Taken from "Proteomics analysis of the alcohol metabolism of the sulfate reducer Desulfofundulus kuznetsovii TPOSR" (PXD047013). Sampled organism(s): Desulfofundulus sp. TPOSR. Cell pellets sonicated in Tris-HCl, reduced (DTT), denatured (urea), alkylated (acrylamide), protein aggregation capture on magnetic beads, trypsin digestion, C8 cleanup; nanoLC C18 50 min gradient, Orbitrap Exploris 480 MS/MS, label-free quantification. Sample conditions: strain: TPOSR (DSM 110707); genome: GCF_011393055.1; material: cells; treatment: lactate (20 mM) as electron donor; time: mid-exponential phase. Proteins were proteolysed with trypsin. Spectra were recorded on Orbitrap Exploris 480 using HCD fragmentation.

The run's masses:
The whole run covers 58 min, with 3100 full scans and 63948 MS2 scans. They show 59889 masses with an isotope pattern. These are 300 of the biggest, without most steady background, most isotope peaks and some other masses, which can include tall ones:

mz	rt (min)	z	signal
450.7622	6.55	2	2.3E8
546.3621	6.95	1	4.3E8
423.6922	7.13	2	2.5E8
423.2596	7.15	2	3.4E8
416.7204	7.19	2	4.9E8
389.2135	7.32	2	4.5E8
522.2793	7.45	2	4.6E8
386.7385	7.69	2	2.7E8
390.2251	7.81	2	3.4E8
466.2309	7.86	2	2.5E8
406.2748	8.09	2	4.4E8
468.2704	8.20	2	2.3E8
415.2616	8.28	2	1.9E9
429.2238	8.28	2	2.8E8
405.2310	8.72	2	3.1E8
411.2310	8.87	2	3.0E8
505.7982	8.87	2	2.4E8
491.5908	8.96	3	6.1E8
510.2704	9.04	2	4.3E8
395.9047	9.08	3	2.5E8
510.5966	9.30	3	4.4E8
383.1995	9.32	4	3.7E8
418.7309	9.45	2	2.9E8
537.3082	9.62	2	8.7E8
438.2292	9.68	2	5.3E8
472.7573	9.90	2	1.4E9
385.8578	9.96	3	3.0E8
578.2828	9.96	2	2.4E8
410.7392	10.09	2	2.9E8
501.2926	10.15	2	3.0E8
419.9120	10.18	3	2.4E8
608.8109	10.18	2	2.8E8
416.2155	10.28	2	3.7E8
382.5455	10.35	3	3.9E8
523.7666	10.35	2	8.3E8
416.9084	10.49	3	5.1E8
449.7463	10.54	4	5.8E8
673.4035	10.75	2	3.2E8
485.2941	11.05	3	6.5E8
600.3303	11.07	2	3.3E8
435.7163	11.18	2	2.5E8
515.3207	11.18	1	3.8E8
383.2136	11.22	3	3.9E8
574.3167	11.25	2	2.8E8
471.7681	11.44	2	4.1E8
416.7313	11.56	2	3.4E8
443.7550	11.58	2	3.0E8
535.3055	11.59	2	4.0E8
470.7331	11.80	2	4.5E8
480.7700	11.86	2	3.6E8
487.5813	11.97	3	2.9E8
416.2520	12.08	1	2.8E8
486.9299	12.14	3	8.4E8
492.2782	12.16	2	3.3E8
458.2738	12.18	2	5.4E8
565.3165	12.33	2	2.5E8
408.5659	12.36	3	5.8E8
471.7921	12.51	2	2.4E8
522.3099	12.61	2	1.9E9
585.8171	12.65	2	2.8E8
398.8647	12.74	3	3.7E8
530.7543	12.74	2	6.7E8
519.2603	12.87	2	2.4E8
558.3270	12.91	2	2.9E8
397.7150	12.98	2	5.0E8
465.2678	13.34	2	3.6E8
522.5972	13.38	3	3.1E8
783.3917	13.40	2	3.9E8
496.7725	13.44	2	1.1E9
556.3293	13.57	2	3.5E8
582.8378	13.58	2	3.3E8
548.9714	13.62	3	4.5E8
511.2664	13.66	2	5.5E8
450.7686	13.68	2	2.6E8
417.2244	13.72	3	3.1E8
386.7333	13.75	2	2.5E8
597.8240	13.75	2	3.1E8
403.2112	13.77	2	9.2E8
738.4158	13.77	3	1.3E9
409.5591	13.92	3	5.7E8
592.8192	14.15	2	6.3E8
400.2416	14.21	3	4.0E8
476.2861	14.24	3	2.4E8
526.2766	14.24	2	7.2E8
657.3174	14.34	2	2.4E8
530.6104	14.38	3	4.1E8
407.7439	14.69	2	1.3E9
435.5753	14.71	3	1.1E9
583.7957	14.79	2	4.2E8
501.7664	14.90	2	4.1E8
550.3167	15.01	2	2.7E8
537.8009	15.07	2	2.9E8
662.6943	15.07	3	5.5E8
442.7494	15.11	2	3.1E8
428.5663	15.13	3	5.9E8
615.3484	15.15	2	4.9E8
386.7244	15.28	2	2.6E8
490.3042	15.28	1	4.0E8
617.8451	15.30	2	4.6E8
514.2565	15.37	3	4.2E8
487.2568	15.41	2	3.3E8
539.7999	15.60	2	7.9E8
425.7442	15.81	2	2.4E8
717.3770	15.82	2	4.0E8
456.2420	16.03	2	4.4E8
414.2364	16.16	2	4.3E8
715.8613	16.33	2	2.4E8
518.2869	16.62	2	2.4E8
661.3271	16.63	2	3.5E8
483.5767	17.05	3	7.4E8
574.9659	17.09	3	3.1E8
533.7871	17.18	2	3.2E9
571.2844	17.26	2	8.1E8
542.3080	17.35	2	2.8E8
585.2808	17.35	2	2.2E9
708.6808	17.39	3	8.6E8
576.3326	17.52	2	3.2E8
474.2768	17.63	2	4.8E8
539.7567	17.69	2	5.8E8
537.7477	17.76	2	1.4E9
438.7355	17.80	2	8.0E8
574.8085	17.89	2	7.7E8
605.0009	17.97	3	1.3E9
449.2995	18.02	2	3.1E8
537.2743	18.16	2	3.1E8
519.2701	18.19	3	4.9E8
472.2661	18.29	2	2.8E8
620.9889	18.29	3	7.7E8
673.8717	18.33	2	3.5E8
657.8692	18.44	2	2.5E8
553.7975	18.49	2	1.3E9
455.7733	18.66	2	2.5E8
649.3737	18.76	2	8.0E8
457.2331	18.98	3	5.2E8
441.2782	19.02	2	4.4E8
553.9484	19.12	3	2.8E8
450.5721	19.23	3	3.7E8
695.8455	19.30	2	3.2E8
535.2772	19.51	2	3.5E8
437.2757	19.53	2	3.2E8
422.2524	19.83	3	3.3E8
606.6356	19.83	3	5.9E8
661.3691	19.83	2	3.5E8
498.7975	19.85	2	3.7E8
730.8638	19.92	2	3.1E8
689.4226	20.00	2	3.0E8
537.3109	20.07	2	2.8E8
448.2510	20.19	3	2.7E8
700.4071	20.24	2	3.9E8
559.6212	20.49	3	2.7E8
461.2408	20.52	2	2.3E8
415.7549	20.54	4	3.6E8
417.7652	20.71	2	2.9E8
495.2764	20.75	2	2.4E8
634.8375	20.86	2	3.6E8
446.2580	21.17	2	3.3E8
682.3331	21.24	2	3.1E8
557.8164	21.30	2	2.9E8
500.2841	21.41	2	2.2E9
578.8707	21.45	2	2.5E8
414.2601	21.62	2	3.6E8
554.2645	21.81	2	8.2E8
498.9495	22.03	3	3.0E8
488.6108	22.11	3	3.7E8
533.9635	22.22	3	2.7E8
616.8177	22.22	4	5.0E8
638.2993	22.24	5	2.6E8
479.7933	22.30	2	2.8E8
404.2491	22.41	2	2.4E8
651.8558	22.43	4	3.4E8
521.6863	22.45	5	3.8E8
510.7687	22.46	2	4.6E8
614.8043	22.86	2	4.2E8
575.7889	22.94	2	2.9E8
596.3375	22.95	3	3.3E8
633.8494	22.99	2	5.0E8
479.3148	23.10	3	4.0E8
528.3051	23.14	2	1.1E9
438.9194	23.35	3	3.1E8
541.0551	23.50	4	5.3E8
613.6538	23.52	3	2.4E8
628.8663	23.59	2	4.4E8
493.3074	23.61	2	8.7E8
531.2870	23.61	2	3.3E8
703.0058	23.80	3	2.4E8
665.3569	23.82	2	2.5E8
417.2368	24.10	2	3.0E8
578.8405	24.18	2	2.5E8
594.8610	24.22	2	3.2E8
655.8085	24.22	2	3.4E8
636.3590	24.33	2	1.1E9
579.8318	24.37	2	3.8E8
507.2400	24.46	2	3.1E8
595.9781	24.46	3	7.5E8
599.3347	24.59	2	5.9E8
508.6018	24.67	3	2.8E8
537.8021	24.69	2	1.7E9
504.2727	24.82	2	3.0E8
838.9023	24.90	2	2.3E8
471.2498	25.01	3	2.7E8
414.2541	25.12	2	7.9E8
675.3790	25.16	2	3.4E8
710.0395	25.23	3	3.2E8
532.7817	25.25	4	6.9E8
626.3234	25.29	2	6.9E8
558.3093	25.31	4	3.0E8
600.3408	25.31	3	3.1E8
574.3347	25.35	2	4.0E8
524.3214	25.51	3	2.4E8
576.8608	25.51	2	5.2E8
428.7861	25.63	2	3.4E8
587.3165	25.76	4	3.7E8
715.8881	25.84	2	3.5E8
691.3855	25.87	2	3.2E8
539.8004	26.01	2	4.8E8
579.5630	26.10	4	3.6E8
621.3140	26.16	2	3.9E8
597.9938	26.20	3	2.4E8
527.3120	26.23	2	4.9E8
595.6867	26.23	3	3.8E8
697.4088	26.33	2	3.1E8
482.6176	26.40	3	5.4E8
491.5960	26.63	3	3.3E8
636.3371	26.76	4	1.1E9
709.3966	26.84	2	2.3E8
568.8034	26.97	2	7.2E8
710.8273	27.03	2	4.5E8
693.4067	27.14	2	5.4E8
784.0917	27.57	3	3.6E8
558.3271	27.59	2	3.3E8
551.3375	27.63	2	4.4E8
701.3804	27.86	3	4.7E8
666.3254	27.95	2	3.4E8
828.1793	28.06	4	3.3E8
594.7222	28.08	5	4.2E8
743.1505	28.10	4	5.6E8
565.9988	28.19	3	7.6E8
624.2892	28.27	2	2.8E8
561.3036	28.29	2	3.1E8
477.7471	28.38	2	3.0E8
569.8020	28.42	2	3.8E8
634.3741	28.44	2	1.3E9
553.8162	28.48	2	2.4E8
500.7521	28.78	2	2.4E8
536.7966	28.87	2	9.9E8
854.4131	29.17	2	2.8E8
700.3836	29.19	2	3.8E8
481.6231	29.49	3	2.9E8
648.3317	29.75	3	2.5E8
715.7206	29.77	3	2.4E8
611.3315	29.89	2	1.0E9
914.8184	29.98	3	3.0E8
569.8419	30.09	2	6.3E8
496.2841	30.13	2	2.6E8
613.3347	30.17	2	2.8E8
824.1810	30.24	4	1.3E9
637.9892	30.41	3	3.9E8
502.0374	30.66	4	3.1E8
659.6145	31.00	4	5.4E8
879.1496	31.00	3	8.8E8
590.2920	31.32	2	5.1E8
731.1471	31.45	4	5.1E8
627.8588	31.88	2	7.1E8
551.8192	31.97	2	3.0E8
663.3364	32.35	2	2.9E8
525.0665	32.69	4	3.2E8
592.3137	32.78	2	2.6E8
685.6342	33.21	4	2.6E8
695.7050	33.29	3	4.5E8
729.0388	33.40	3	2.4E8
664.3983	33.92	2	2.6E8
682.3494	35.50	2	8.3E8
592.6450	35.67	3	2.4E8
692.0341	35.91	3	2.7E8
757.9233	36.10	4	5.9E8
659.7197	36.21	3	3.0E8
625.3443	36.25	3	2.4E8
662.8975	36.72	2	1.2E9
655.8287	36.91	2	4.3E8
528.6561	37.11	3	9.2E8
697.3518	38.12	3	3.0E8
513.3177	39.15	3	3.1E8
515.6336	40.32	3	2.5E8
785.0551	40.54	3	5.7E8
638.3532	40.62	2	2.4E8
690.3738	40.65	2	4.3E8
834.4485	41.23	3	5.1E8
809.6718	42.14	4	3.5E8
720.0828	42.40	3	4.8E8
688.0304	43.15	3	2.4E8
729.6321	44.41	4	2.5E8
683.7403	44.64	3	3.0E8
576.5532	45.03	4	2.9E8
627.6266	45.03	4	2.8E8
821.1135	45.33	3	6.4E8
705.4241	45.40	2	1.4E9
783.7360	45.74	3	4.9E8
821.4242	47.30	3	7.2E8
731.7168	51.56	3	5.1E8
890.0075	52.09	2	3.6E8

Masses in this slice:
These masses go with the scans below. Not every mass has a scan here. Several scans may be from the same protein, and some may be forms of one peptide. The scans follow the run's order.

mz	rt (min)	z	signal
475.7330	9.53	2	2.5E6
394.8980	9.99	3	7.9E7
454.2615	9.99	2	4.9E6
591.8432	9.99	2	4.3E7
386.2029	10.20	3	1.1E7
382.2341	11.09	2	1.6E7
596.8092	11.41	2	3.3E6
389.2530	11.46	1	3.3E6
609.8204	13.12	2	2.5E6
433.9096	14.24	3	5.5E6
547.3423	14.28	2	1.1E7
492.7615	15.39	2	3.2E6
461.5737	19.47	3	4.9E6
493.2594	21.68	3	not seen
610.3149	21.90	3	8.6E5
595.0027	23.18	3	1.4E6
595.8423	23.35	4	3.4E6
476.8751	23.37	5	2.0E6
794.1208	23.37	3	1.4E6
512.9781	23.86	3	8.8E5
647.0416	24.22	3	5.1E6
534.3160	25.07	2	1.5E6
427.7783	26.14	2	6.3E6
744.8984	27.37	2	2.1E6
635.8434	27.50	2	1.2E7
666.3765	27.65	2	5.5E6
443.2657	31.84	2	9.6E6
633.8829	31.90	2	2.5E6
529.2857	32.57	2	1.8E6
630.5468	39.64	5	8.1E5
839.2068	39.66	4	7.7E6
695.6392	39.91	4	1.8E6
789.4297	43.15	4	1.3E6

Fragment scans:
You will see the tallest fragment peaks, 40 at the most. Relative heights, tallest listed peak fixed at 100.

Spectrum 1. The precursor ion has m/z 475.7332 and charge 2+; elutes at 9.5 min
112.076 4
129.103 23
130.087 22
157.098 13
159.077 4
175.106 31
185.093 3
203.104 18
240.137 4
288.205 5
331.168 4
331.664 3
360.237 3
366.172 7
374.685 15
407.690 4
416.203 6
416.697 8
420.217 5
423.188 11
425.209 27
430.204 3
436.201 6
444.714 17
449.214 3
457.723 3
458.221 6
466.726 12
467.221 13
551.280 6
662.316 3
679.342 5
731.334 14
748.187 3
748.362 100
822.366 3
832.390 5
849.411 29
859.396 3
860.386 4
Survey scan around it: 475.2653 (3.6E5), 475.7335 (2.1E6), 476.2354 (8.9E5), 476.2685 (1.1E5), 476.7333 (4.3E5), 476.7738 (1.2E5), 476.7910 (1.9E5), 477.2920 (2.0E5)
Assignment: no reliable match

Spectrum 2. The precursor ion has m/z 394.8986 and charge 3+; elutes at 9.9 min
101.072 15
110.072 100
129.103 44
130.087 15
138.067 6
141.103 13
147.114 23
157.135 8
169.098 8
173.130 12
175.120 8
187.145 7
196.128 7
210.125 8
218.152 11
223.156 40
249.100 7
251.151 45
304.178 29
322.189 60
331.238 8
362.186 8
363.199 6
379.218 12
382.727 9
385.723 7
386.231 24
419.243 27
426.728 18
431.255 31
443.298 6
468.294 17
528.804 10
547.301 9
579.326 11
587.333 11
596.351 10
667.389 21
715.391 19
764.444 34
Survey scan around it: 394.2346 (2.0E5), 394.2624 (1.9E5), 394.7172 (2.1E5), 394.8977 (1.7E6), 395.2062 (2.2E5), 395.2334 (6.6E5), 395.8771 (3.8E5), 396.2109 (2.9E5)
Assignment: HIAPPAQHLAK (secure, 99%)
Protein: 2Fe-2S iron-sulfur cluster binding domain-containing protein (SAMN02745219_03088, A0A1M6L940, Desulfofundulus thermosubterraneus)
Peaks accounted for: {"imm(Q)": 101.072, "imm(H)": 110.072, "y1-H2O": 129.103, "y1-NH3": 130.087, "internal-AP-CO": 141.103, "y1": 147.114, "internal-AP": 169.098, "b4 2+": 210.125, "y2": 218.152, "a2": 223.156, "b2": 251.151, "b3-H2O": 304.178, "b3": 322.189, "y3": 331.238, "y7 2+": 382.727, "b4": 419.243, "b8 2+": 426.728, "y8 2+": 431.255, "y4": 468.294, "internal-PAQHL": 547.301, "y5-NH3": 579.326, "b6": 587.333, "y5": 596.351, "y6": 667.389, "b7": 715.391, "y7": 764.444}

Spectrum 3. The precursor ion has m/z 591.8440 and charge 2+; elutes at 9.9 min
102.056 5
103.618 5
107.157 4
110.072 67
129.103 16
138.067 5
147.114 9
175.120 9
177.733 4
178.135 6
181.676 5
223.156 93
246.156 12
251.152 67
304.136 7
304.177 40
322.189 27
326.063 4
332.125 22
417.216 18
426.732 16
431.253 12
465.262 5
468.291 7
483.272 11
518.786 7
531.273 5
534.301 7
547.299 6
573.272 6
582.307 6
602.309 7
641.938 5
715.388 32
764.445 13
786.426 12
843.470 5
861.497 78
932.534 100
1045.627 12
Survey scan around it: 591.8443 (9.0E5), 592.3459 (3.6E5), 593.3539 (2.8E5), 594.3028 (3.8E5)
The same neutral mass as scan 2, in a different charge state and at about the same time. The peaks in common include scan 2's b2, b3, b7, b8 2+, y1, y4, y7 and y8 2+.
Assignment: HIAPPAQHLAK (secure, 99%)
Protein: 2Fe-2S iron-sulfur cluster binding domain-containing protein (SAMN02745219_03088, A0A1M6L940, Desulfofundulus thermosubterraneus)
Peaks accounted for: {"imm(H)": 110.072, "y1-H2O": 129.103, "y1": 147.114, "a2": 223.156, "b2": 251.152, "b3-H2O": 304.177, "b3": 322.189, "b8 2+": 426.732, "y8 2+": 431.253, "y4": 468.291, "b9 2+": 483.272, "b10 2+": 518.786, "internal-PPAQH": 531.273, "internal-PAQHL": 547.299, "b7": 715.388, "y7": 764.445, "y8": 861.497, "y9": 932.534, "y10": 1045.627}

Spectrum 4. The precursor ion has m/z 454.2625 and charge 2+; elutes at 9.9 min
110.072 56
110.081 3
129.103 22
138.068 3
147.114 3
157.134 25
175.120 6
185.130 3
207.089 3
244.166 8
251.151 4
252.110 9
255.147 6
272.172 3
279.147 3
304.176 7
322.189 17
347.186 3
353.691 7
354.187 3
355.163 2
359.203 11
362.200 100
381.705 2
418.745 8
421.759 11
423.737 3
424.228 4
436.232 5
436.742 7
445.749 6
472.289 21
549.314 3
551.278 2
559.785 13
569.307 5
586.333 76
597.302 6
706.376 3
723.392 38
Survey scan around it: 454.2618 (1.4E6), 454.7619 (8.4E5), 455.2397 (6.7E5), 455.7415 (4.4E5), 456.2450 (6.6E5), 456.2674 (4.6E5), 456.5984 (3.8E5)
Assignment: AIHNLSPR (secure, 98%)
Protein: PAS domain S-box-containing protein (SAMN02745219_02670, A0A1M6JQM9, Desulfofundulus thermosubterraneus)
Peaks accounted for: {"imm(H)": 110.072, "a2": 157.134, "y1": 175.120, "b2": 185.130, "internal-IH": 251.151, "internal-HN": 252.110, "y2-NH3": 255.147, "y2": 272.172, "b3-H2O": 304.176, "b3": 322.189, "y6-NH3 2+": 353.691, "y3": 359.203, "y6 2+": 362.200, "y7 2+": 418.745, "b4": 436.232, "precursor-NH3 2+": 445.749, "y4": 472.289, "b5": 549.314, "y5-NH3": 569.307, "y5": 586.333, "y6": 723.392}

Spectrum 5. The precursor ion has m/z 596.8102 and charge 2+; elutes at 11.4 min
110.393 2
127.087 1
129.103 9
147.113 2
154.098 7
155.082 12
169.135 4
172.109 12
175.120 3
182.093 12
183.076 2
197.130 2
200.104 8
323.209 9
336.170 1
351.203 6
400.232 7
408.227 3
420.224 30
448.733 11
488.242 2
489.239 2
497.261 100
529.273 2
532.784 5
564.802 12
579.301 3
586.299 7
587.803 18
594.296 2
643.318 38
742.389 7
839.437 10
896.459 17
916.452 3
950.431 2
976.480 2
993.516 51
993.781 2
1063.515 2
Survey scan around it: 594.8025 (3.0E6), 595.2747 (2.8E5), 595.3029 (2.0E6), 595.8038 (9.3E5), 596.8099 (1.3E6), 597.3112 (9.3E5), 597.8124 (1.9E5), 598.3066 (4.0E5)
Assignment: QAPGPVGGEGPAR (secure, 99%)
Protein: Riboflavin biosynthesis protein RibD (SAMN02745219_02869, A0A1M6KFI5, Desulfofundulus thermosubterraneus)
Peaks accounted for: {"internal-PG-CO": 127.087, "internal-PG": 155.082, "internal-PV-CO": 169.135, "a2": 172.109, "y1": 175.120, "b2-H2O": 182.093, "b2-NH3": 183.076, "internal-PV": 197.130, "b2": 200.104, "b4-H2O": 336.170, "internal-PGPV": 351.203, "y4": 400.232, "internal-PGPVG": 408.227, "y9 2+": 420.224, "y10 2+": 448.733, "y11 2+": 497.261, "y5": 529.273, "y12 2+": 532.784, "y6": 586.299, "precursor-H2O 2+": 587.803, "y7": 643.318, "y8": 742.389, "y9": 839.437, "y10": 896.459, "y11-NH3": 976.480, "y11": 993.516}

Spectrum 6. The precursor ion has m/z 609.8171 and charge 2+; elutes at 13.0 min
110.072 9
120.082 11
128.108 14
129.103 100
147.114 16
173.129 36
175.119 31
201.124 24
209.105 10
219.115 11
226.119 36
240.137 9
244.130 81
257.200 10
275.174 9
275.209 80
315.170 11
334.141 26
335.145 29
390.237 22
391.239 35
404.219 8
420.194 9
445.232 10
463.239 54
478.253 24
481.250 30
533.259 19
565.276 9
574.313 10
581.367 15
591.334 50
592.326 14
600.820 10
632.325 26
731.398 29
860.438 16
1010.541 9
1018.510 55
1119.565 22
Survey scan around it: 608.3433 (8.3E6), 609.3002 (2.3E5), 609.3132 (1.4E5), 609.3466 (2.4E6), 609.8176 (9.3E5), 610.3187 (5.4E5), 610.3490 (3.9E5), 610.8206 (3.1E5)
Assignment: VTGTEVVEEQK (secure, 99%)
Protein: Methylmalonyl-CoA epimerase (SAMN02745219_00418, A0A1M6BJE1, Desulfofundulus thermosubterraneus)
Peaks accounted for: {"y1-H2O": 129.103, "y1": 147.114, "a2": 173.129, "b2": 201.124, "b3-H2O": 240.137, "y2": 275.174, "y3": 404.219, "y8 2+": 481.250, "y4": 533.259, "precursor-H2O 2+": 600.820, "y5": 632.325, "y6": 731.398, "y7": 860.438, "y9": 1018.510, "y10": 1119.565}

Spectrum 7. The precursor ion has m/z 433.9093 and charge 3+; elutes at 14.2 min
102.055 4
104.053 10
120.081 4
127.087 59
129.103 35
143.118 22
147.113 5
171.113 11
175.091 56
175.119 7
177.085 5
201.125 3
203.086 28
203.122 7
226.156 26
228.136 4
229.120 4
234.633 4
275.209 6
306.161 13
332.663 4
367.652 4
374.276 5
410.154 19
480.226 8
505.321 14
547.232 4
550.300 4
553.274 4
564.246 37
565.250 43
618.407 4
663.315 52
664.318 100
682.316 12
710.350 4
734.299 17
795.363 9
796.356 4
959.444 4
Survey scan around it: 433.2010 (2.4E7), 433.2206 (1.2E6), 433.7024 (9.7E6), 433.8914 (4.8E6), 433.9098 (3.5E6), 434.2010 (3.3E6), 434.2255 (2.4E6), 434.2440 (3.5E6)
Assignment: TGHTVGEIMVKK (secure, 99%)
Protein: CBS domain-containing protein (GFC01_14550, A0A6N7IVI6, Desulfofundulus thermobenzoicus)
Peaks accounted for: {"imm(E)": 102.055, "imm(M)": 104.053, "y1-H2O": 129.103, "y1": 147.113, "y2": 275.209, "b7-H2O 2+": 332.663, "y3": 374.276, "y4": 505.321, "b6": 553.274, "y5": 618.407, "b7-H2O": 664.318, "b7": 682.316}

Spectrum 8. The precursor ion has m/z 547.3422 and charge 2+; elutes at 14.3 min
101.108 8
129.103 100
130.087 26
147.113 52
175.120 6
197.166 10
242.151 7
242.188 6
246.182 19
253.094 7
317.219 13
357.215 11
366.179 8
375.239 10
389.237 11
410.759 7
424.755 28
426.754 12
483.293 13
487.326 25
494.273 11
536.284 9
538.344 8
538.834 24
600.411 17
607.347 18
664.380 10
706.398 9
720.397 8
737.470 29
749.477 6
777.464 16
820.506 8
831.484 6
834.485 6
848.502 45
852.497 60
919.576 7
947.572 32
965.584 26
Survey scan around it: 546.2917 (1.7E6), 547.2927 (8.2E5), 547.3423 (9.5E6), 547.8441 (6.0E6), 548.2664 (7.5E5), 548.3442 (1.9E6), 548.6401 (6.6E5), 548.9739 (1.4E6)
Assignment: KIDHIGIAVK (secure, 99%)
Protein: Methylmalonyl-CoA epimerase (SAMN02745219_00418, A0A1M6BJE1, Desulfofundulus thermosubterraneus)
Peaks accounted for: {"a1": 101.108, "y1-H2O": 129.103, "y1-NH3": 130.087, "y1": 147.113, "internal-GIA": 242.151, "b2": 242.188, "y2": 246.182, "internal-DH": 253.094, "y3": 317.219, "b3": 357.215, "internal-IDH": 366.179, "b7 2+": 389.237, "b8 2+": 424.755, "y8 2+": 426.754, "y9 2+": 483.293, "y5": 487.326, "b4": 494.273, "precursor-NH3 2+": 538.834, "y6": 600.411, "b6": 664.380, "y7": 737.470, "b7": 777.464, "a8": 820.506, "y8-H2O": 834.485, "b8": 848.502, "y8": 852.497, "a9": 919.576, "b9": 947.572, "y9": 965.584}

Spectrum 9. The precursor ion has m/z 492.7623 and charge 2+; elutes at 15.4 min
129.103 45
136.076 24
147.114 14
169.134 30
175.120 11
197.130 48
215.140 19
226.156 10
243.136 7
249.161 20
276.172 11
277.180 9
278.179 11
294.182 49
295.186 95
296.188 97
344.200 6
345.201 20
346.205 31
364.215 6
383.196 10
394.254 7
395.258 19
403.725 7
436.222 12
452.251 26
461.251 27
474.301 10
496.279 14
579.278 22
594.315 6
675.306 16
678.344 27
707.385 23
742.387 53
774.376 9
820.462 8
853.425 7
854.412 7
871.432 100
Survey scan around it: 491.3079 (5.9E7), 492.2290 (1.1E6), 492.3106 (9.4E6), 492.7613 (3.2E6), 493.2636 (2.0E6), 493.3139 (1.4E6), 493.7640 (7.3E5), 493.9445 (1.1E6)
Assignment: IPVVDGDNR (probable, 95%)
Protein: CBS domain-containing protein (GFC01_14550, A0A6N7IVI6, Desulfofundulus thermobenzoicus)
Peaks accounted for: {"y1": 175.120, "y8 2+": 436.222, "y6": 675.306, "b7-H2O": 678.344, "y7": 774.376, "y8-H2O": 853.425, "y8-NH3": 854.412, "y8": 871.432}

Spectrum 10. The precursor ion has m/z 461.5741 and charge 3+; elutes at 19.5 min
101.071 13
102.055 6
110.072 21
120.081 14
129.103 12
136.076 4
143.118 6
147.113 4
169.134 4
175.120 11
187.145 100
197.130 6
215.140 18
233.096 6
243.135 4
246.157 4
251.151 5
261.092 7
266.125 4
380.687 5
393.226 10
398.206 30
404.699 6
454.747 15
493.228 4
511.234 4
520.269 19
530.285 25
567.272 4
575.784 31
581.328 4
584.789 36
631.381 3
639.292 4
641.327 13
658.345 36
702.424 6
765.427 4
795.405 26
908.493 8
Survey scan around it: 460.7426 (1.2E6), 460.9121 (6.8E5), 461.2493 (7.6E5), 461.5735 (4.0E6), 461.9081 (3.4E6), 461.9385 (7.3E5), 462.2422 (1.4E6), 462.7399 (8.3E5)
Assignment: TLEMLHQHFAR (secure, 99%)
Protein: Flagellar motor switch protein FliM (SAMN02745219_01558, A0A1M6FUS6, Desulfofundulus thermosubterraneus)
Peaks accounted for: {"imm(Q)": 101.071, "imm(E)": 102.055, "imm(H)": 110.072, "imm(F)": 120.081, "y1": 175.120, "a2": 187.145, "b2-H2O": 197.130, "b2": 215.140, "internal-EM-CO": 233.096, "internal-LE": 243.135, "y2": 246.157, "internal-LH": 251.151, "internal-EM": 261.092, "internal-HQ": 266.125, "y3": 393.226, "y6 2+": 398.206, "y7 2+": 454.747, "internal-EMLH": 511.234, "y8 2+": 520.269, "y4": 530.285, "y9-H2O 2+": 575.784, "y9 2+": 584.789, "y10 2+": 641.327, "y5": 658.345, "y6": 795.405, "y7": 908.493}

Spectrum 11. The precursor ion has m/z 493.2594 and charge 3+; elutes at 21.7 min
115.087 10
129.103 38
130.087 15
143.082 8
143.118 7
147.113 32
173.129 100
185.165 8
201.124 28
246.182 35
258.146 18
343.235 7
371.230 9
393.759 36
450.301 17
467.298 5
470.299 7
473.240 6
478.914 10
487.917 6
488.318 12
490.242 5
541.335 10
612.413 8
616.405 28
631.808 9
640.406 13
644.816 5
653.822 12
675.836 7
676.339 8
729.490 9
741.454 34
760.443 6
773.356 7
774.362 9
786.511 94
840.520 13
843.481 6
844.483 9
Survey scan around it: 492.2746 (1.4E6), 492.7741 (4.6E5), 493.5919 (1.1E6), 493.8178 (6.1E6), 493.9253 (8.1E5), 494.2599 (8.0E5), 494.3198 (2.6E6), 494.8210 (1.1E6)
Assignment: no reliable match

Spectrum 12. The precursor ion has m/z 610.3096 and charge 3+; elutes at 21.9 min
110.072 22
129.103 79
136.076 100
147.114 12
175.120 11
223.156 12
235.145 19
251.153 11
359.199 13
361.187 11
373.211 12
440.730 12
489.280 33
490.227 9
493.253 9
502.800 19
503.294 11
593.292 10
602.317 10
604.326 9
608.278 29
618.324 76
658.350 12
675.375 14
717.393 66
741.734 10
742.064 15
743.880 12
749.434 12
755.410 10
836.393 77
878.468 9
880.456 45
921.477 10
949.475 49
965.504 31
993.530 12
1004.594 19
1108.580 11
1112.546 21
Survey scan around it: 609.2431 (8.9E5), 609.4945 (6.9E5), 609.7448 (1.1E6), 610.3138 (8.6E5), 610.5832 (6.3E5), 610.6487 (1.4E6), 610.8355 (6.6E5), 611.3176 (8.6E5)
Assignment: unknown

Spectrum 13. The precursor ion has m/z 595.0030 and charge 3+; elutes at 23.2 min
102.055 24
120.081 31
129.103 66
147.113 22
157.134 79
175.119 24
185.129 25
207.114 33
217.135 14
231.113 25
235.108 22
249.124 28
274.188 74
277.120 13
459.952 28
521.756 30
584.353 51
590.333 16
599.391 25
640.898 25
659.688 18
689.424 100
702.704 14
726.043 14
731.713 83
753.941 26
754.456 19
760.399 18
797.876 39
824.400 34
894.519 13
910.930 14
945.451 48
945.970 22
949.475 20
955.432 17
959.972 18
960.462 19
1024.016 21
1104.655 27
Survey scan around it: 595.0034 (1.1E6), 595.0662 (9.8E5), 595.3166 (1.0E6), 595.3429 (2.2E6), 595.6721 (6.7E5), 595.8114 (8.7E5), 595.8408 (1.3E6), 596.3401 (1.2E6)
Assignment: EFEPLGAVRPVKADVR (probable, 90%)
Protein: PAS domain S-box-containing protein (SAMN02745219_02670, A0A1M6JQM9, Desulfofundulus thermosubterraneus)
Peaks accounted for: {"a1": 102.055, "imm(F)": 120.081, "y1": 175.119, "a2": 249.124, "y2": 274.188, "b2": 277.120, "y13 3+": 459.952, "y11 2+": 584.353, "y12 2+": 640.898, "y13 2+": 689.424, "y14 2+": 753.941}

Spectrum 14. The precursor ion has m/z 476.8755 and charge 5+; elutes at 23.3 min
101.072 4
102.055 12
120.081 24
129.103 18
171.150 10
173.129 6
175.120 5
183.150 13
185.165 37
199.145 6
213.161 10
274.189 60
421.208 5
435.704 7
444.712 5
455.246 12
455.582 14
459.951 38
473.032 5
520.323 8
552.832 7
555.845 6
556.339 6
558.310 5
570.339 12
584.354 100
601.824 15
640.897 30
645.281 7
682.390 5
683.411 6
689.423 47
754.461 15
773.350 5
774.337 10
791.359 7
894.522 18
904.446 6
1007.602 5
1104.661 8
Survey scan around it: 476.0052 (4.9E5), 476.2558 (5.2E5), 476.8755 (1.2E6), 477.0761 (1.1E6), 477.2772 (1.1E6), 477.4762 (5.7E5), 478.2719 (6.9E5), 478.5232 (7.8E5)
Compared with scan 13, this peptide measures about 597.35 Da heavier. The peaks in common include that scan's y1, y2, y11 2+, y12 2+, y13 2+ and y13 3+.
Assignment: VLQEKEFEPLGAVRPVKADVR (probable, 90%)
Protein: PAS domain S-box-containing protein (SAMN02745219_02670, A0A1M6JQM9, Desulfofundulus thermosubterraneus)
Peaks accounted for: {"imm(Q)": 101.072, "imm(E)": 102.055, "imm(F)": 120.081, "y1": 175.120, "a2": 185.165, "b2": 213.161, "y2": 274.189, "y13 3+": 459.951, "y9 2+": 520.323, "y10 2+": 555.845, "y5-H2O": 570.339, "y11 2+": 584.354, "y12 2+": 640.897, "y13 2+": 689.423}

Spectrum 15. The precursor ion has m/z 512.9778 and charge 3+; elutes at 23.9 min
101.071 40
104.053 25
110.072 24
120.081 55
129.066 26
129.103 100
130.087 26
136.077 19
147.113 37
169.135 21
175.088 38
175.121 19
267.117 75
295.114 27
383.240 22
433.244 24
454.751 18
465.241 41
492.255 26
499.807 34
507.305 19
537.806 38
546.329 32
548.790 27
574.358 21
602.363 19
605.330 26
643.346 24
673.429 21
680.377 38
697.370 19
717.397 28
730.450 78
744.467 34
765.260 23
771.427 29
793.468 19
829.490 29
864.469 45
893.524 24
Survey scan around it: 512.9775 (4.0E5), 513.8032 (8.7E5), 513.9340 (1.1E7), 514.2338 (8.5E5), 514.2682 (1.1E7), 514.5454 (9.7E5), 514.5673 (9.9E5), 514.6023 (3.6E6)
Assignment: KIDH[Oxidation]IGIAVKDLAK (outside chance, 30%)
Protein: Methylmalonyl-CoA epimerase (SAMN02745219_00418, A0A1M6BJE1, Desulfofundulus thermosubterraneus), if the peptide is right
Peaks accounted for: {"imm(H)": 110.072, "y1-H2O": 129.103, "y1-NH3": 130.087, "y1": 147.113, "b4-H2O": 492.255, "precursor-NH3 3+": 507.305, "b10 2+": 546.329, "y5": 574.358, "y6": 673.429, "b6": 680.377, "y7": 744.467, "b7": 793.468}

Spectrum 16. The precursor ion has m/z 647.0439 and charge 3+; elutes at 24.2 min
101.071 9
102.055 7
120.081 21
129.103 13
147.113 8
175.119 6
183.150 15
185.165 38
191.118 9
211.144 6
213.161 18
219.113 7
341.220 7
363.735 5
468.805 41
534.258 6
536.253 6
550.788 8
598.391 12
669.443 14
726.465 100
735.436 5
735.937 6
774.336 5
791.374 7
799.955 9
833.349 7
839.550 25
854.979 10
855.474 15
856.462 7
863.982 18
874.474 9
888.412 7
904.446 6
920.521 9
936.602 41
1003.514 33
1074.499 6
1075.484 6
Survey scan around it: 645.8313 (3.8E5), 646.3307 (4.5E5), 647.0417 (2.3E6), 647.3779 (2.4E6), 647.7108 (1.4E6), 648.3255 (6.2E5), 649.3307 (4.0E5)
Compared with scan 14, the neutral mass is about 441.23 Da lighter. The peaks in common include scan 14's b2. Shifted by that mass, divided by the ion's charge: that scan's y11 2+ to 363.735 (y7 2+ here), y13 2+ to 468.805 (y9 2+ here).
Assignment: VLQEKEFEPLGAVRPVK (secure, 99%)
Protein: PAS domain S-box-containing protein (SAMN02745219_02670, A0A1M6JQM9, Desulfofundulus thermosubterraneus)
Peaks accounted for: {"imm(Q)": 101.071, "imm(E)": 102.055, "imm(F)": 120.081, "y1-H2O": 129.103, "y1": 147.113, "internal-PL-CO": 183.150, "a2": 185.165, "internal-PL": 211.144, "b2": 213.161, "b3": 341.220, "y7 2+": 363.735, "y9 2+": 468.805, "internal-EKEF": 534.258, "b9 2+": 550.788, "y6": 669.443, "y7": 726.465, "y13 2+": 735.436, "y13 2+ 13C": 735.937, "y14 2+": 799.955, "y8": 839.550, "y15-H2O 2+": 854.979, "y15-NH3 2+": 855.474, "b7-H2O": 856.462, "y15 2+": 863.982, "b7": 874.474, "y16 2+": 920.521, "y9": 936.602, "b8": 1003.514}

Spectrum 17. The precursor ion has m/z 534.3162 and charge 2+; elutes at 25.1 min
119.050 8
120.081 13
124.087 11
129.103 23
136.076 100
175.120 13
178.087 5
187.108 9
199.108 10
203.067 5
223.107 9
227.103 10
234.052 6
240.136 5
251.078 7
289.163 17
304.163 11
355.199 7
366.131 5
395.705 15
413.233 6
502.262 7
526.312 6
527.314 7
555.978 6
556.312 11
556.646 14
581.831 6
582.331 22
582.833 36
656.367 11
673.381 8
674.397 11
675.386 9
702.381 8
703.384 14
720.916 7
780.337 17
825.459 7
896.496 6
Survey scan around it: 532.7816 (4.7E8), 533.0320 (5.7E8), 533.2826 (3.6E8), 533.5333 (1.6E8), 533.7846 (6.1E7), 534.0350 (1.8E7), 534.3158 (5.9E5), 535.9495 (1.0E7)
Assignment: no reliable match

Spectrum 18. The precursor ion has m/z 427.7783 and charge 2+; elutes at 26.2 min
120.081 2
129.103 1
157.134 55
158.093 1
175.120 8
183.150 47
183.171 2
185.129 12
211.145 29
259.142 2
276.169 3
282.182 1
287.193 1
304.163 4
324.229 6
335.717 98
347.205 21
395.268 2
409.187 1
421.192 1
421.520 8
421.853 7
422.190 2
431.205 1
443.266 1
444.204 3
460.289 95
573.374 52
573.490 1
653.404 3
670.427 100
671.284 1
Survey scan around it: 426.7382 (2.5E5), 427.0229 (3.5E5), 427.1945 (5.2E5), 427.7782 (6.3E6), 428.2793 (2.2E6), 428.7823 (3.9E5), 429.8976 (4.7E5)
Assignment: AIPLLATR (secure, 99%)
Protein: Type I-B CRISPR-associated protein Cas7/Csh2 (cas7b, A0A6N7ITF1, Desulfofundulus thermobenzoicus)
Peaks accounted for: {"a2": 157.134, "y1-NH3": 158.093, "y1": 175.120, "internal-IP-CO": 183.150, "b2": 185.129, "internal-IP": 211.145, "y2-NH3": 259.142, "y2": 276.169, "b3": 282.182, "y5 2+": 287.193, "internal-IPL": 324.229, "y6 2+": 335.717, "y3": 347.205, "b4": 395.268, "y4-NH3": 443.266, "y4": 460.289, "y5": 573.374, "y6-NH3": 653.404, "y6": 670.427}

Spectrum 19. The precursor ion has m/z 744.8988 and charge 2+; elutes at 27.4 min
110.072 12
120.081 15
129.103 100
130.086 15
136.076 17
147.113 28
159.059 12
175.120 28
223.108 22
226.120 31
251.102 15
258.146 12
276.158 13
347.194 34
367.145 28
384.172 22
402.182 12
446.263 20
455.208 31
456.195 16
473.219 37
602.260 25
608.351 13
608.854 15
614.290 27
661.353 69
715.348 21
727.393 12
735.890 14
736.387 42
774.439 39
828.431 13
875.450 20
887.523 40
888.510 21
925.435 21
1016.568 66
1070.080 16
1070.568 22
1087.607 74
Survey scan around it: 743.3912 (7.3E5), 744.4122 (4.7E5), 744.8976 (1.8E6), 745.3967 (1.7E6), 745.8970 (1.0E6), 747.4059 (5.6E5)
Assignment: not identified

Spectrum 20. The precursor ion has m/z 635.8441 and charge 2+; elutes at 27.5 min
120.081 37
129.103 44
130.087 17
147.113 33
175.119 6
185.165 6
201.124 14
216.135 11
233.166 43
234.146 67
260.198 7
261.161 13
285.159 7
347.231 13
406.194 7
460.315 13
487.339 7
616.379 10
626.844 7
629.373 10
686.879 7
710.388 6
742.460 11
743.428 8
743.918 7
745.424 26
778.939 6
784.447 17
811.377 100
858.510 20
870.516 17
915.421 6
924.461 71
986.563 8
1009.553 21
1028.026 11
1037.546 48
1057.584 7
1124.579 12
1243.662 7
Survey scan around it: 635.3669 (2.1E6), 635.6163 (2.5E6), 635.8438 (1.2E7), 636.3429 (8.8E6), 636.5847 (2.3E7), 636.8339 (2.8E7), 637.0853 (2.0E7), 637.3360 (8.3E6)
Assignment: GRYTFADIISK (probable, 90%)
Protein: PAS domain S-box-containing protein (SAMN02745219_02670, A0A1M6JQM9, Desulfofundulus thermosubterraneus)
Peaks accounted for: {"imm(F)": 120.081, "y1-H2O": 129.103, "y1-NH3": 130.087, "y1": 147.113, "internal-IS": 201.124, "y2-H2O": 216.135, "y2": 234.146, "y3": 347.231, "b7 2+": 406.194, "y4": 460.315, "precursor-H2O 2+": 626.844, "b7": 811.377, "b8": 924.461, "a9": 1009.553, "b9": 1037.546, "b10": 1124.579}

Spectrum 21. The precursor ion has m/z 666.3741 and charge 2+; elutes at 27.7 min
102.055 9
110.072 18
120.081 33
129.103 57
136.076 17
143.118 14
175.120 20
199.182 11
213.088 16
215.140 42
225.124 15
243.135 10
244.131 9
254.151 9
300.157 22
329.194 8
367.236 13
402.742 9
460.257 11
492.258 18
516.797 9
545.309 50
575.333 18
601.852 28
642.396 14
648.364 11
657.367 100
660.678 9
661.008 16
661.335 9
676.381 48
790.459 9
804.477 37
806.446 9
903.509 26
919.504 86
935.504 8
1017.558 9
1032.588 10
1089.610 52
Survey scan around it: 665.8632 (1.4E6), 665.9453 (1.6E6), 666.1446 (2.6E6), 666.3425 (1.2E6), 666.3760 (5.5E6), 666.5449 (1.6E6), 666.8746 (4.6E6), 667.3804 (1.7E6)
Assignment: ELGIDKTTLWR (secure, 99%)
Protein: PAS domain S-box-containing protein (SAMN02745219_02670, A0A1M6JQM9, Desulfofundulus thermosubterraneus)
Peaks accounted for: {"a1": 102.055, "y1": 175.120, "a2": 215.140, "b2-H2O": 225.124, "b2": 243.135, "internal-DK": 244.131, "b3": 300.157, "y6 2+": 402.742, "y7 2+": 460.257, "y8 2+": 516.797, "y9 2+": 545.309, "y4": 575.333, "y10 2+": 601.852, "precursor-H2O 2+": 657.367, "y5": 676.381, "y6": 804.477, "y7": 919.504, "y8": 1032.588, "y9": 1089.610}

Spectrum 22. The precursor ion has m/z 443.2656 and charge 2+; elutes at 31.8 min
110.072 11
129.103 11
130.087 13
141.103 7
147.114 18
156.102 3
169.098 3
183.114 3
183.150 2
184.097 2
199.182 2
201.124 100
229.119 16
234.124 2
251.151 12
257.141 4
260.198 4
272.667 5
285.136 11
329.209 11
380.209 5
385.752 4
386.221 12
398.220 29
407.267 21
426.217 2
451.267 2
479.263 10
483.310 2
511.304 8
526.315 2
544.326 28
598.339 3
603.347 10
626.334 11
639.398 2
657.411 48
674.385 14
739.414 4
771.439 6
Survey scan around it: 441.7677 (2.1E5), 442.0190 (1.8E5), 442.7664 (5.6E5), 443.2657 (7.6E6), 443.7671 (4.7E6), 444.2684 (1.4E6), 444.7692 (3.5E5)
Assignment: DILHFLK (secure, 99%)
Protein: CBS domain-containing protein (GFC01_14550, A0A6N7IVI6, Desulfofundulus thermobenzoicus)
Peaks accounted for: {"imm(H)": 110.072, "y1-H2O": 129.103, "y1-NH3": 130.087, "y1": 147.114, "a2": 201.124, "b2": 229.119, "internal-LH": 251.151, "internal-HF-CO": 257.141, "y2": 260.198, "y4 2+": 272.667, "internal-HF": 285.136, "y5 2+": 329.209, "y6 2+": 385.752, "internal-LHF": 398.220, "y3": 407.267, "a4": 451.267, "b4": 479.263, "internal-ILHF": 511.304, "y4-H2O": 526.315, "y4": 544.326, "a5": 598.339, "b5": 626.334, "y5": 657.411, "b6": 739.414}

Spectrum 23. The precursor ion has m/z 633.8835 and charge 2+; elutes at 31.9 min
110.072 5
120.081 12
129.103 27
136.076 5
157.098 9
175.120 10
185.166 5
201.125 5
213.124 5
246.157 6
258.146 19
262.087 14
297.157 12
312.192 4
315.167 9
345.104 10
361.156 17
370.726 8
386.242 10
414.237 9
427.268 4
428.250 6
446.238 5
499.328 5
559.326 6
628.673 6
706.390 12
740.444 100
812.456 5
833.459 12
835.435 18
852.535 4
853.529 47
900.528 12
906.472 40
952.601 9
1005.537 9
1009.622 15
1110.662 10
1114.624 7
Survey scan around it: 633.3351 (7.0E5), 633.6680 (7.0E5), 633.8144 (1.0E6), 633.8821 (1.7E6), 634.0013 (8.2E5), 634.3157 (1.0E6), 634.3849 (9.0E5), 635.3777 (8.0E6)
Assignment: GVTGVLPNVLAAR (secure, 99%)
Protein: Magnesium chelatase family protein (SAMN02745219_03265, A0A1M6LXE5, Desulfofundulus thermosubterraneus)
Peaks accounted for: {"a2": 129.103, "b2": 157.098, "y1": 175.120, "internal-VT": 201.125, "y2": 246.157, "b3": 258.146, "b4-H2O": 297.157, "b4": 315.167, "y7 2+": 370.726, "a5": 386.242, "b5": 414.237, "y8 2+": 427.268, "y7": 740.444, "y8": 853.529, "y9": 952.601, "y10": 1009.622, "y11": 1110.662}

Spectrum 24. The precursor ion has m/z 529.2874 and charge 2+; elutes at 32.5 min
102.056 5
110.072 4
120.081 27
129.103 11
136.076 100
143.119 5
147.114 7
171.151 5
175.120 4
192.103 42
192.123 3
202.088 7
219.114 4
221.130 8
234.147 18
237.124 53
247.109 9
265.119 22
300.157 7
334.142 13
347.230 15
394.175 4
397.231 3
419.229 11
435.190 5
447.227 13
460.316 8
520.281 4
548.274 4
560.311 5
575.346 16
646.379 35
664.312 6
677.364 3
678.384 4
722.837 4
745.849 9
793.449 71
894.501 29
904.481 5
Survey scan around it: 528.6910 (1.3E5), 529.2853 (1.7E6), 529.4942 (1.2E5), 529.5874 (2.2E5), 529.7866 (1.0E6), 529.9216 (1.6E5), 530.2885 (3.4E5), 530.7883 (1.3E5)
Compared with scan 20, this peptide measures about 213.11 Da lighter. Shared peaks include that scan's y1, y2, y3 and y4.
Assignment: YTFADIISK (probable, 90%)
Protein: PAS domain S-box-containing protein (SAMN02745219_02670, A0A1M6JQM9, Desulfofundulus thermosubterraneus)
Peaks accounted for: {"imm(F)": 120.081, "y1-H2O": 129.103, "imm(Y)": 136.076, "y1": 147.114, "internal-FA": 219.114, "y2": 234.147, "a2": 237.124, "b2-H2O": 247.109, "b2": 265.119, "internal-ADI": 300.157, "internal-FAD": 334.142, "y3": 347.230, "b3-H2O": 394.175, "y7 2+": 397.231, "internal-TFAD": 435.190, "internal-FADI": 447.227, "y4": 460.316, "precursor-H2O 2+": 520.281, "y5": 575.346, "y6": 646.379, "y7": 793.449, "y8": 894.501}

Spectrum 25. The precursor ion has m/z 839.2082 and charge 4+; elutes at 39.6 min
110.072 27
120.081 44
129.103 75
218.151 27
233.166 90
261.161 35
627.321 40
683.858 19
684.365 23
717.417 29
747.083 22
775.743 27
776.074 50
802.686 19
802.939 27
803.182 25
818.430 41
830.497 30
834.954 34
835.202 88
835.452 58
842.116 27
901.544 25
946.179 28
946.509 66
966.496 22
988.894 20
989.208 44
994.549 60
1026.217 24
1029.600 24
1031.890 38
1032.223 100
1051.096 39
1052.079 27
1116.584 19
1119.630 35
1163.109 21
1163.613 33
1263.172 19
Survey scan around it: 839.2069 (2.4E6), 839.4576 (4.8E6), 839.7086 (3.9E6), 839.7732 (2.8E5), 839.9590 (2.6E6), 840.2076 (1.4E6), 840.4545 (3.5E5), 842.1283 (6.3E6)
Assignment: FIEKNGEGIQHIAFRVENLEQALEELKAK (probable, 90%)
Protein: Methylmalonyl-CoA epimerase (SAMN02745219_00418, A0A1M6BJE1, Desulfofundulus thermosubterraneus)
Peaks accounted for: {"imm(H)": 110.072, "imm(F)": 120.081, "y1-H2O": 129.103, "y2": 218.151, "a2": 233.166, "b2": 261.161, "b11 2+": 627.321, "b12 2+": 683.858, "b12 2+ 13C": 684.365, "y6": 717.417, "b20 3+": 775.743, "b20 3+ 13C": 776.074, "b21 3+": 818.430, "y7": 830.497, "precursor-NH3 4+": 834.954, "precursor-NH3 4+ 13C": 835.202, "precursor-NH3 4+ 13C2": 835.452, "b22 3+": 842.116, "y8": 901.544, "y25 3+": 946.179, "y25 3+ 13C": 946.509, "y17 2+": 994.549, "y9": 1029.600, "y27 3+": 1031.890, "y27 3+ 13C": 1032.223, "y18 2+": 1051.096, "b10": 1116.584, "y19 2+": 1119.630, "b20 2+": 1163.109, "b20 2+ 13C": 1163.613}

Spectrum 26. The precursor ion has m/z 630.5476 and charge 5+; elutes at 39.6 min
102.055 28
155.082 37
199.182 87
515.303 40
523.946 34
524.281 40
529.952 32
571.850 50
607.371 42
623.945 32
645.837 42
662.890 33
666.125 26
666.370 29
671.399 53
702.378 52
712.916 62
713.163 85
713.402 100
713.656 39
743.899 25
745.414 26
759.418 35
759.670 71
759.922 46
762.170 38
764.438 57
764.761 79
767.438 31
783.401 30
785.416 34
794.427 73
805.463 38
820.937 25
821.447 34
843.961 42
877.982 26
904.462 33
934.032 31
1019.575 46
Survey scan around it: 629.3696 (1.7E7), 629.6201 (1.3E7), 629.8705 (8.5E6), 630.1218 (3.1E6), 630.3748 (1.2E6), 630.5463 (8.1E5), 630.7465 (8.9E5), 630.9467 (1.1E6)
Assignment: NGEGIQHIAFRVENLEQALEELKAKGVR (uncertain, 60%)
Protein: Methylmalonyl-CoA epimerase (SAMN02745219_00418, A0A1M6BJE1, Desulfofundulus thermosubterraneus), if the peptide is right
Peaks accounted for: {"imm(E)": 102.055, "y9 2+": 515.303, "y10 2+": 571.850, "y11 2+": 607.371, "y12-NH3 2+": 662.890, "y12 2+": 671.399, "y20 3+": 767.438, "b14 2+": 783.401, "b16 2+": 904.462}

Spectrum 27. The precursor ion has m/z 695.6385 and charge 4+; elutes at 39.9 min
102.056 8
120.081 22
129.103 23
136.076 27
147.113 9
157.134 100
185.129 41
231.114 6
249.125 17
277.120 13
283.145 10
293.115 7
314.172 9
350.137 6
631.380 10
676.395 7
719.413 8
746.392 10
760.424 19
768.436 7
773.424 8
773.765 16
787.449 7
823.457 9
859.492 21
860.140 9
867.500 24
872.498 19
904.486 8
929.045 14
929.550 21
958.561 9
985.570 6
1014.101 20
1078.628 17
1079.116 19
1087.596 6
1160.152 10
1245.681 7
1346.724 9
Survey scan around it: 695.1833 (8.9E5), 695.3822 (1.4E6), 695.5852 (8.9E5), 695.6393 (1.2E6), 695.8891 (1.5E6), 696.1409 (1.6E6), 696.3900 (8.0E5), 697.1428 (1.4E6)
Assignment: AIEFYEGLLGLKVTGTEVVEEQKVK (secure, 99%)
Protein: Methylmalonyl-CoA epimerase (SAMN02745219_00418, A0A1M6BJE1, Desulfofundulus thermosubterraneus)
Peaks accounted for: {"imm(E)": 102.056, "imm(F)": 120.081, "y1-H2O": 129.103, "imm(Y)": 136.076, "y1": 147.113, "a2": 157.134, "b2": 185.129, "internal-EF-CO": 249.125, "internal-EF": 277.120, "internal-YE": 293.115, "b3": 314.172, "internal-YEG": 350.137, "y5": 631.380, "y19 3+": 676.395, "y20 3+": 719.413, "y6": 760.424, "y21 3+": 773.765, "y14 2+": 787.449, "y7": 859.492, "y16 2+": 872.498, "y17 2+": 929.045, "y17 2+ 13C": 929.550, "y8": 958.561, "y18 2+": 985.570, "y19 2+": 1014.101, "y20 2+": 1078.628, "y9": 1087.596, "y21 2+": 1160.152, "y11": 1245.681, "y12": 1346.724}

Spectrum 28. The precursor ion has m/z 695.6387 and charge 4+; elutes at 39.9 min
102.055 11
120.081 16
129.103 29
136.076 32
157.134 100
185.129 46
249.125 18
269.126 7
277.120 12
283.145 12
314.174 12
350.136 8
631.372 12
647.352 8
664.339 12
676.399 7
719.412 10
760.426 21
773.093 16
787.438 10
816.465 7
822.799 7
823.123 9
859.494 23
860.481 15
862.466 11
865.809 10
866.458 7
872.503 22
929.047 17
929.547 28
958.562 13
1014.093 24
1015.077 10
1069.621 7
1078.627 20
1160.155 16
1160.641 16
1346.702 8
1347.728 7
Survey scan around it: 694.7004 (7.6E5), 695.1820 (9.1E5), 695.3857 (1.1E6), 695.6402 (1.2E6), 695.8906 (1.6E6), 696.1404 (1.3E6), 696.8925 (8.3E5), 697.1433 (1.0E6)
The same precursor as scan 27 and at about the same time. The peaks in common include that scan's y14 2+, y16 2+, y17 2+, y19 2+, y19 3+, y20 2+, y20 3+ and y21 2+.
Assignment: AIEFYEGLLGLKVTGTEVVEEQKVK (secure, 99%)
Protein: Methylmalonyl-CoA epimerase (SAMN02745219_00418, A0A1M6BJE1, Desulfofundulus thermosubterraneus)
Peaks accounted for: {"imm(E)": 102.055, "imm(F)": 120.081, "y1-H2O": 129.103, "imm(Y)": 136.076, "a2": 157.134, "b2": 185.129, "internal-EF-CO": 249.125, "internal-EF": 277.120, "b3": 314.174, "internal-YEG": 350.136, "y5": 631.372, "y19 3+": 676.399, "y20 3+": 719.412, "y6": 760.426, "y14 2+": 787.438, "y22 3+": 822.799, "y7": 859.494, "y23 3+": 865.809, "y16 2+": 872.503, "y17 2+": 929.047, "y17 2+ 13C": 929.547, "y8": 958.562, "y19 2+": 1014.093, "y20-H2O 2+": 1069.621, "y20 2+": 1078.627, "y21 2+": 1160.155, "y12": 1346.702}

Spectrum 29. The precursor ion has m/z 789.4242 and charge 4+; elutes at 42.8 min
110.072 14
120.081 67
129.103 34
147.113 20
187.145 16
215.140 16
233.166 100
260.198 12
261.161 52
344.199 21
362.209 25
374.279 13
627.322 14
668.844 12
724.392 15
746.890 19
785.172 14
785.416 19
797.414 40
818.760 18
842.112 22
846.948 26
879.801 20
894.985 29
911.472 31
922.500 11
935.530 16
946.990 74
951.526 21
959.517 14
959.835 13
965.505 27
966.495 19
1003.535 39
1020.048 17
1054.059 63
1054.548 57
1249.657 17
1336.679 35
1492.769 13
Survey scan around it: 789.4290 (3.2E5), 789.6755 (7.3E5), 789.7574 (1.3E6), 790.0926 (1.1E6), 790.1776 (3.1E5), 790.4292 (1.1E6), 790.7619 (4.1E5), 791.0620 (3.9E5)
Against scan 25, this peptide measures about 199.14 Da lighter. Recurring here: scan 25's b2, b11 2+ and b22 3+. Moved by the same mass, divided by the ion's charge: that scan's y17 2+ to 894.985 (y15 2+ here), y18 2+ to 951.526 (y16 2+ here), y19 2+ to 1020.048 (y17 2+ here), y27 3+ to 965.505 (y25 3+ here).
Assignment: FIEKNGEGIQHIAFRVENLEQALEELK (probable, 90%)
Protein: Methylmalonyl-CoA epimerase (SAMN02745219_00418, A0A1M6BJE1, Desulfofundulus thermosubterraneus)
Peaks accounted for: {"imm(H)": 110.072, "imm(F)": 120.081, "y1-H2O": 129.103, "y1": 147.113, "a2": 233.166, "y2": 260.198, "b2": 261.161, "a3": 362.209, "b11 2+": 627.322, "precursor-NH3 4+": 785.172, "precursor-NH3 4+ 13C": 785.416, "b22 3+": 842.112, "b23 3+": 879.801, "y15 2+": 894.985, "y24 3+": 922.500, "y16 2+": 951.526, "y8": 959.517, "y25 3+": 965.505, "b26 3+": 1003.535, "y17 2+": 1020.048}

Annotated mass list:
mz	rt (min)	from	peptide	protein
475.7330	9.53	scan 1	unlabelled	-
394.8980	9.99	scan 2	HIAPPAQHLAK	2Fe-2S iron-sulfur cluster binding domain-containing protein (A0A1M6L940)
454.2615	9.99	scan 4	AIHNLSPR	PAS domain S-box-containing protein (A0A1M6JQM9)
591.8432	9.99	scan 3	HIAPPAQHLAK	2Fe-2S iron-sulfur cluster binding domain-containing protein (A0A1M6L940)
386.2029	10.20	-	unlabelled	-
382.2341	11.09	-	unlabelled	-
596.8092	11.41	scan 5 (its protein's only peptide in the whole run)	QAPGPVGGEGPAR	Riboflavin biosynthesis protein RibD (A0A1M6KFI5) (rests on one peptide)
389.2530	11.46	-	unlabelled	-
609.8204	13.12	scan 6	VTGTEVVEEQK	Methylmalonyl-CoA epimerase (A0A1M6BJE1)
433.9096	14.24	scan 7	TGHTVGEIMVKK	CBS domain-containing protein (A0A6N7IVI6)
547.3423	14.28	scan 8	KIDHIGIAVK	Methylmalonyl-CoA epimerase (A0A1M6BJE1)
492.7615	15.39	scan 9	IPVVDGDNR	CBS domain-containing protein (A0A6N7IVI6)
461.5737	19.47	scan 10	TLEMLHQHFAR	Flagellar motor switch protein FliM (A0A1M6FUS6)
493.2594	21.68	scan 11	unlabelled	-
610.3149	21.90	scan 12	unlabelled	-
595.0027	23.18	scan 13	EFEPLGAVRPVKADVR	PAS domain S-box-containing protein (A0A1M6JQM9)
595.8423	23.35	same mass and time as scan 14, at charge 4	VLQEKEFEPLGAVRPVKADVR	PAS domain S-box-containing protein (A0A1M6JQM9)
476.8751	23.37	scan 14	VLQEKEFEPLGAVRPVKADVR	PAS domain S-box-containing protein (A0A1M6JQM9)
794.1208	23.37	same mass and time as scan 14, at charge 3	VLQEKEFEPLGAVRPVKADVR	PAS domain S-box-containing protein (A0A1M6JQM9)
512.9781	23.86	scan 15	KIDH[Oxidation]IGIAVKDLAK (only a guess)	Methylmalonyl-CoA epimerase (A0A1M6BJE1), if the peptide is right
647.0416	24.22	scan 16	VLQEKEFEPLGAVRPVK	PAS domain S-box-containing protein (A0A1M6JQM9)
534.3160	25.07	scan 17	unlabelled	-
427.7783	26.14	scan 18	AIPLLATR	cas7b
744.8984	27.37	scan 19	unlabelled	-
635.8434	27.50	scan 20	GRYTFADIISK	PAS domain S-box-containing protein (A0A1M6JQM9)
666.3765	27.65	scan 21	ELGIDKTTLWR	PAS domain S-box-containing protein (A0A1M6JQM9)
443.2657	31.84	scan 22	DILHFLK	CBS domain-containing protein (A0A6N7IVI6)
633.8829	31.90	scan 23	GVTGVLPNVLAAR	Magnesium chelatase family protein (A0A1M6LXE5)
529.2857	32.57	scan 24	YTFADIISK	PAS domain S-box-containing protein (A0A1M6JQM9)
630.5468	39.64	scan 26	NGEGIQHIAFRVENLEQALEELKAKGVR (uncertain)	Methylmalonyl-CoA epimerase (A0A1M6BJE1), if the peptide is right
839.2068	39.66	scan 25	FIEKNGEGIQHIAFRVENLEQALEELKAK	Methylmalonyl-CoA epimerase (A0A1M6BJE1)
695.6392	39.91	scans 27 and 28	AIEFYEGLLGLKVTGTEVVEEQKVK	Methylmalonyl-CoA epimerase (A0A1M6BJE1)
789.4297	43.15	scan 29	FIEKNGEGIQHIAFRVENLEQALEELK	Methylmalonyl-CoA epimerase (A0A1M6BJE1)

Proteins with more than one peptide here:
- Scans 4, 13, 14, 16, 20, 21 and 24: 7 peptides of PAS domain S-box-containing protein (SAMN02745219_02670, A0A1M6JQM9, Desulfofundulus thermosubterraneus). These scans cover residues 131-141, 178-185, 253-273 and 423-433 of its 447 residues.
- Scans 6, 8, 25, 27, 28 and 29: 5 peptides of Methylmalonyl-CoA epimerase (SAMN02745219_00418, A0A1M6BJE1, Desulfofundulus thermosubterraneus). These scans cover residues 6-15, 20-44 and 70-98 of its 136 residues. Scans 15 and 26 may belong here too.
- Scans 7, 9 and 22: 3 peptides of CBS domain-containing protein (GFC01_14550, A0A6N7IVI6, Desulfofundulus thermobenzoicus). These scans cover residues 142-153, 178-186 and 195-201 of its 201 residues.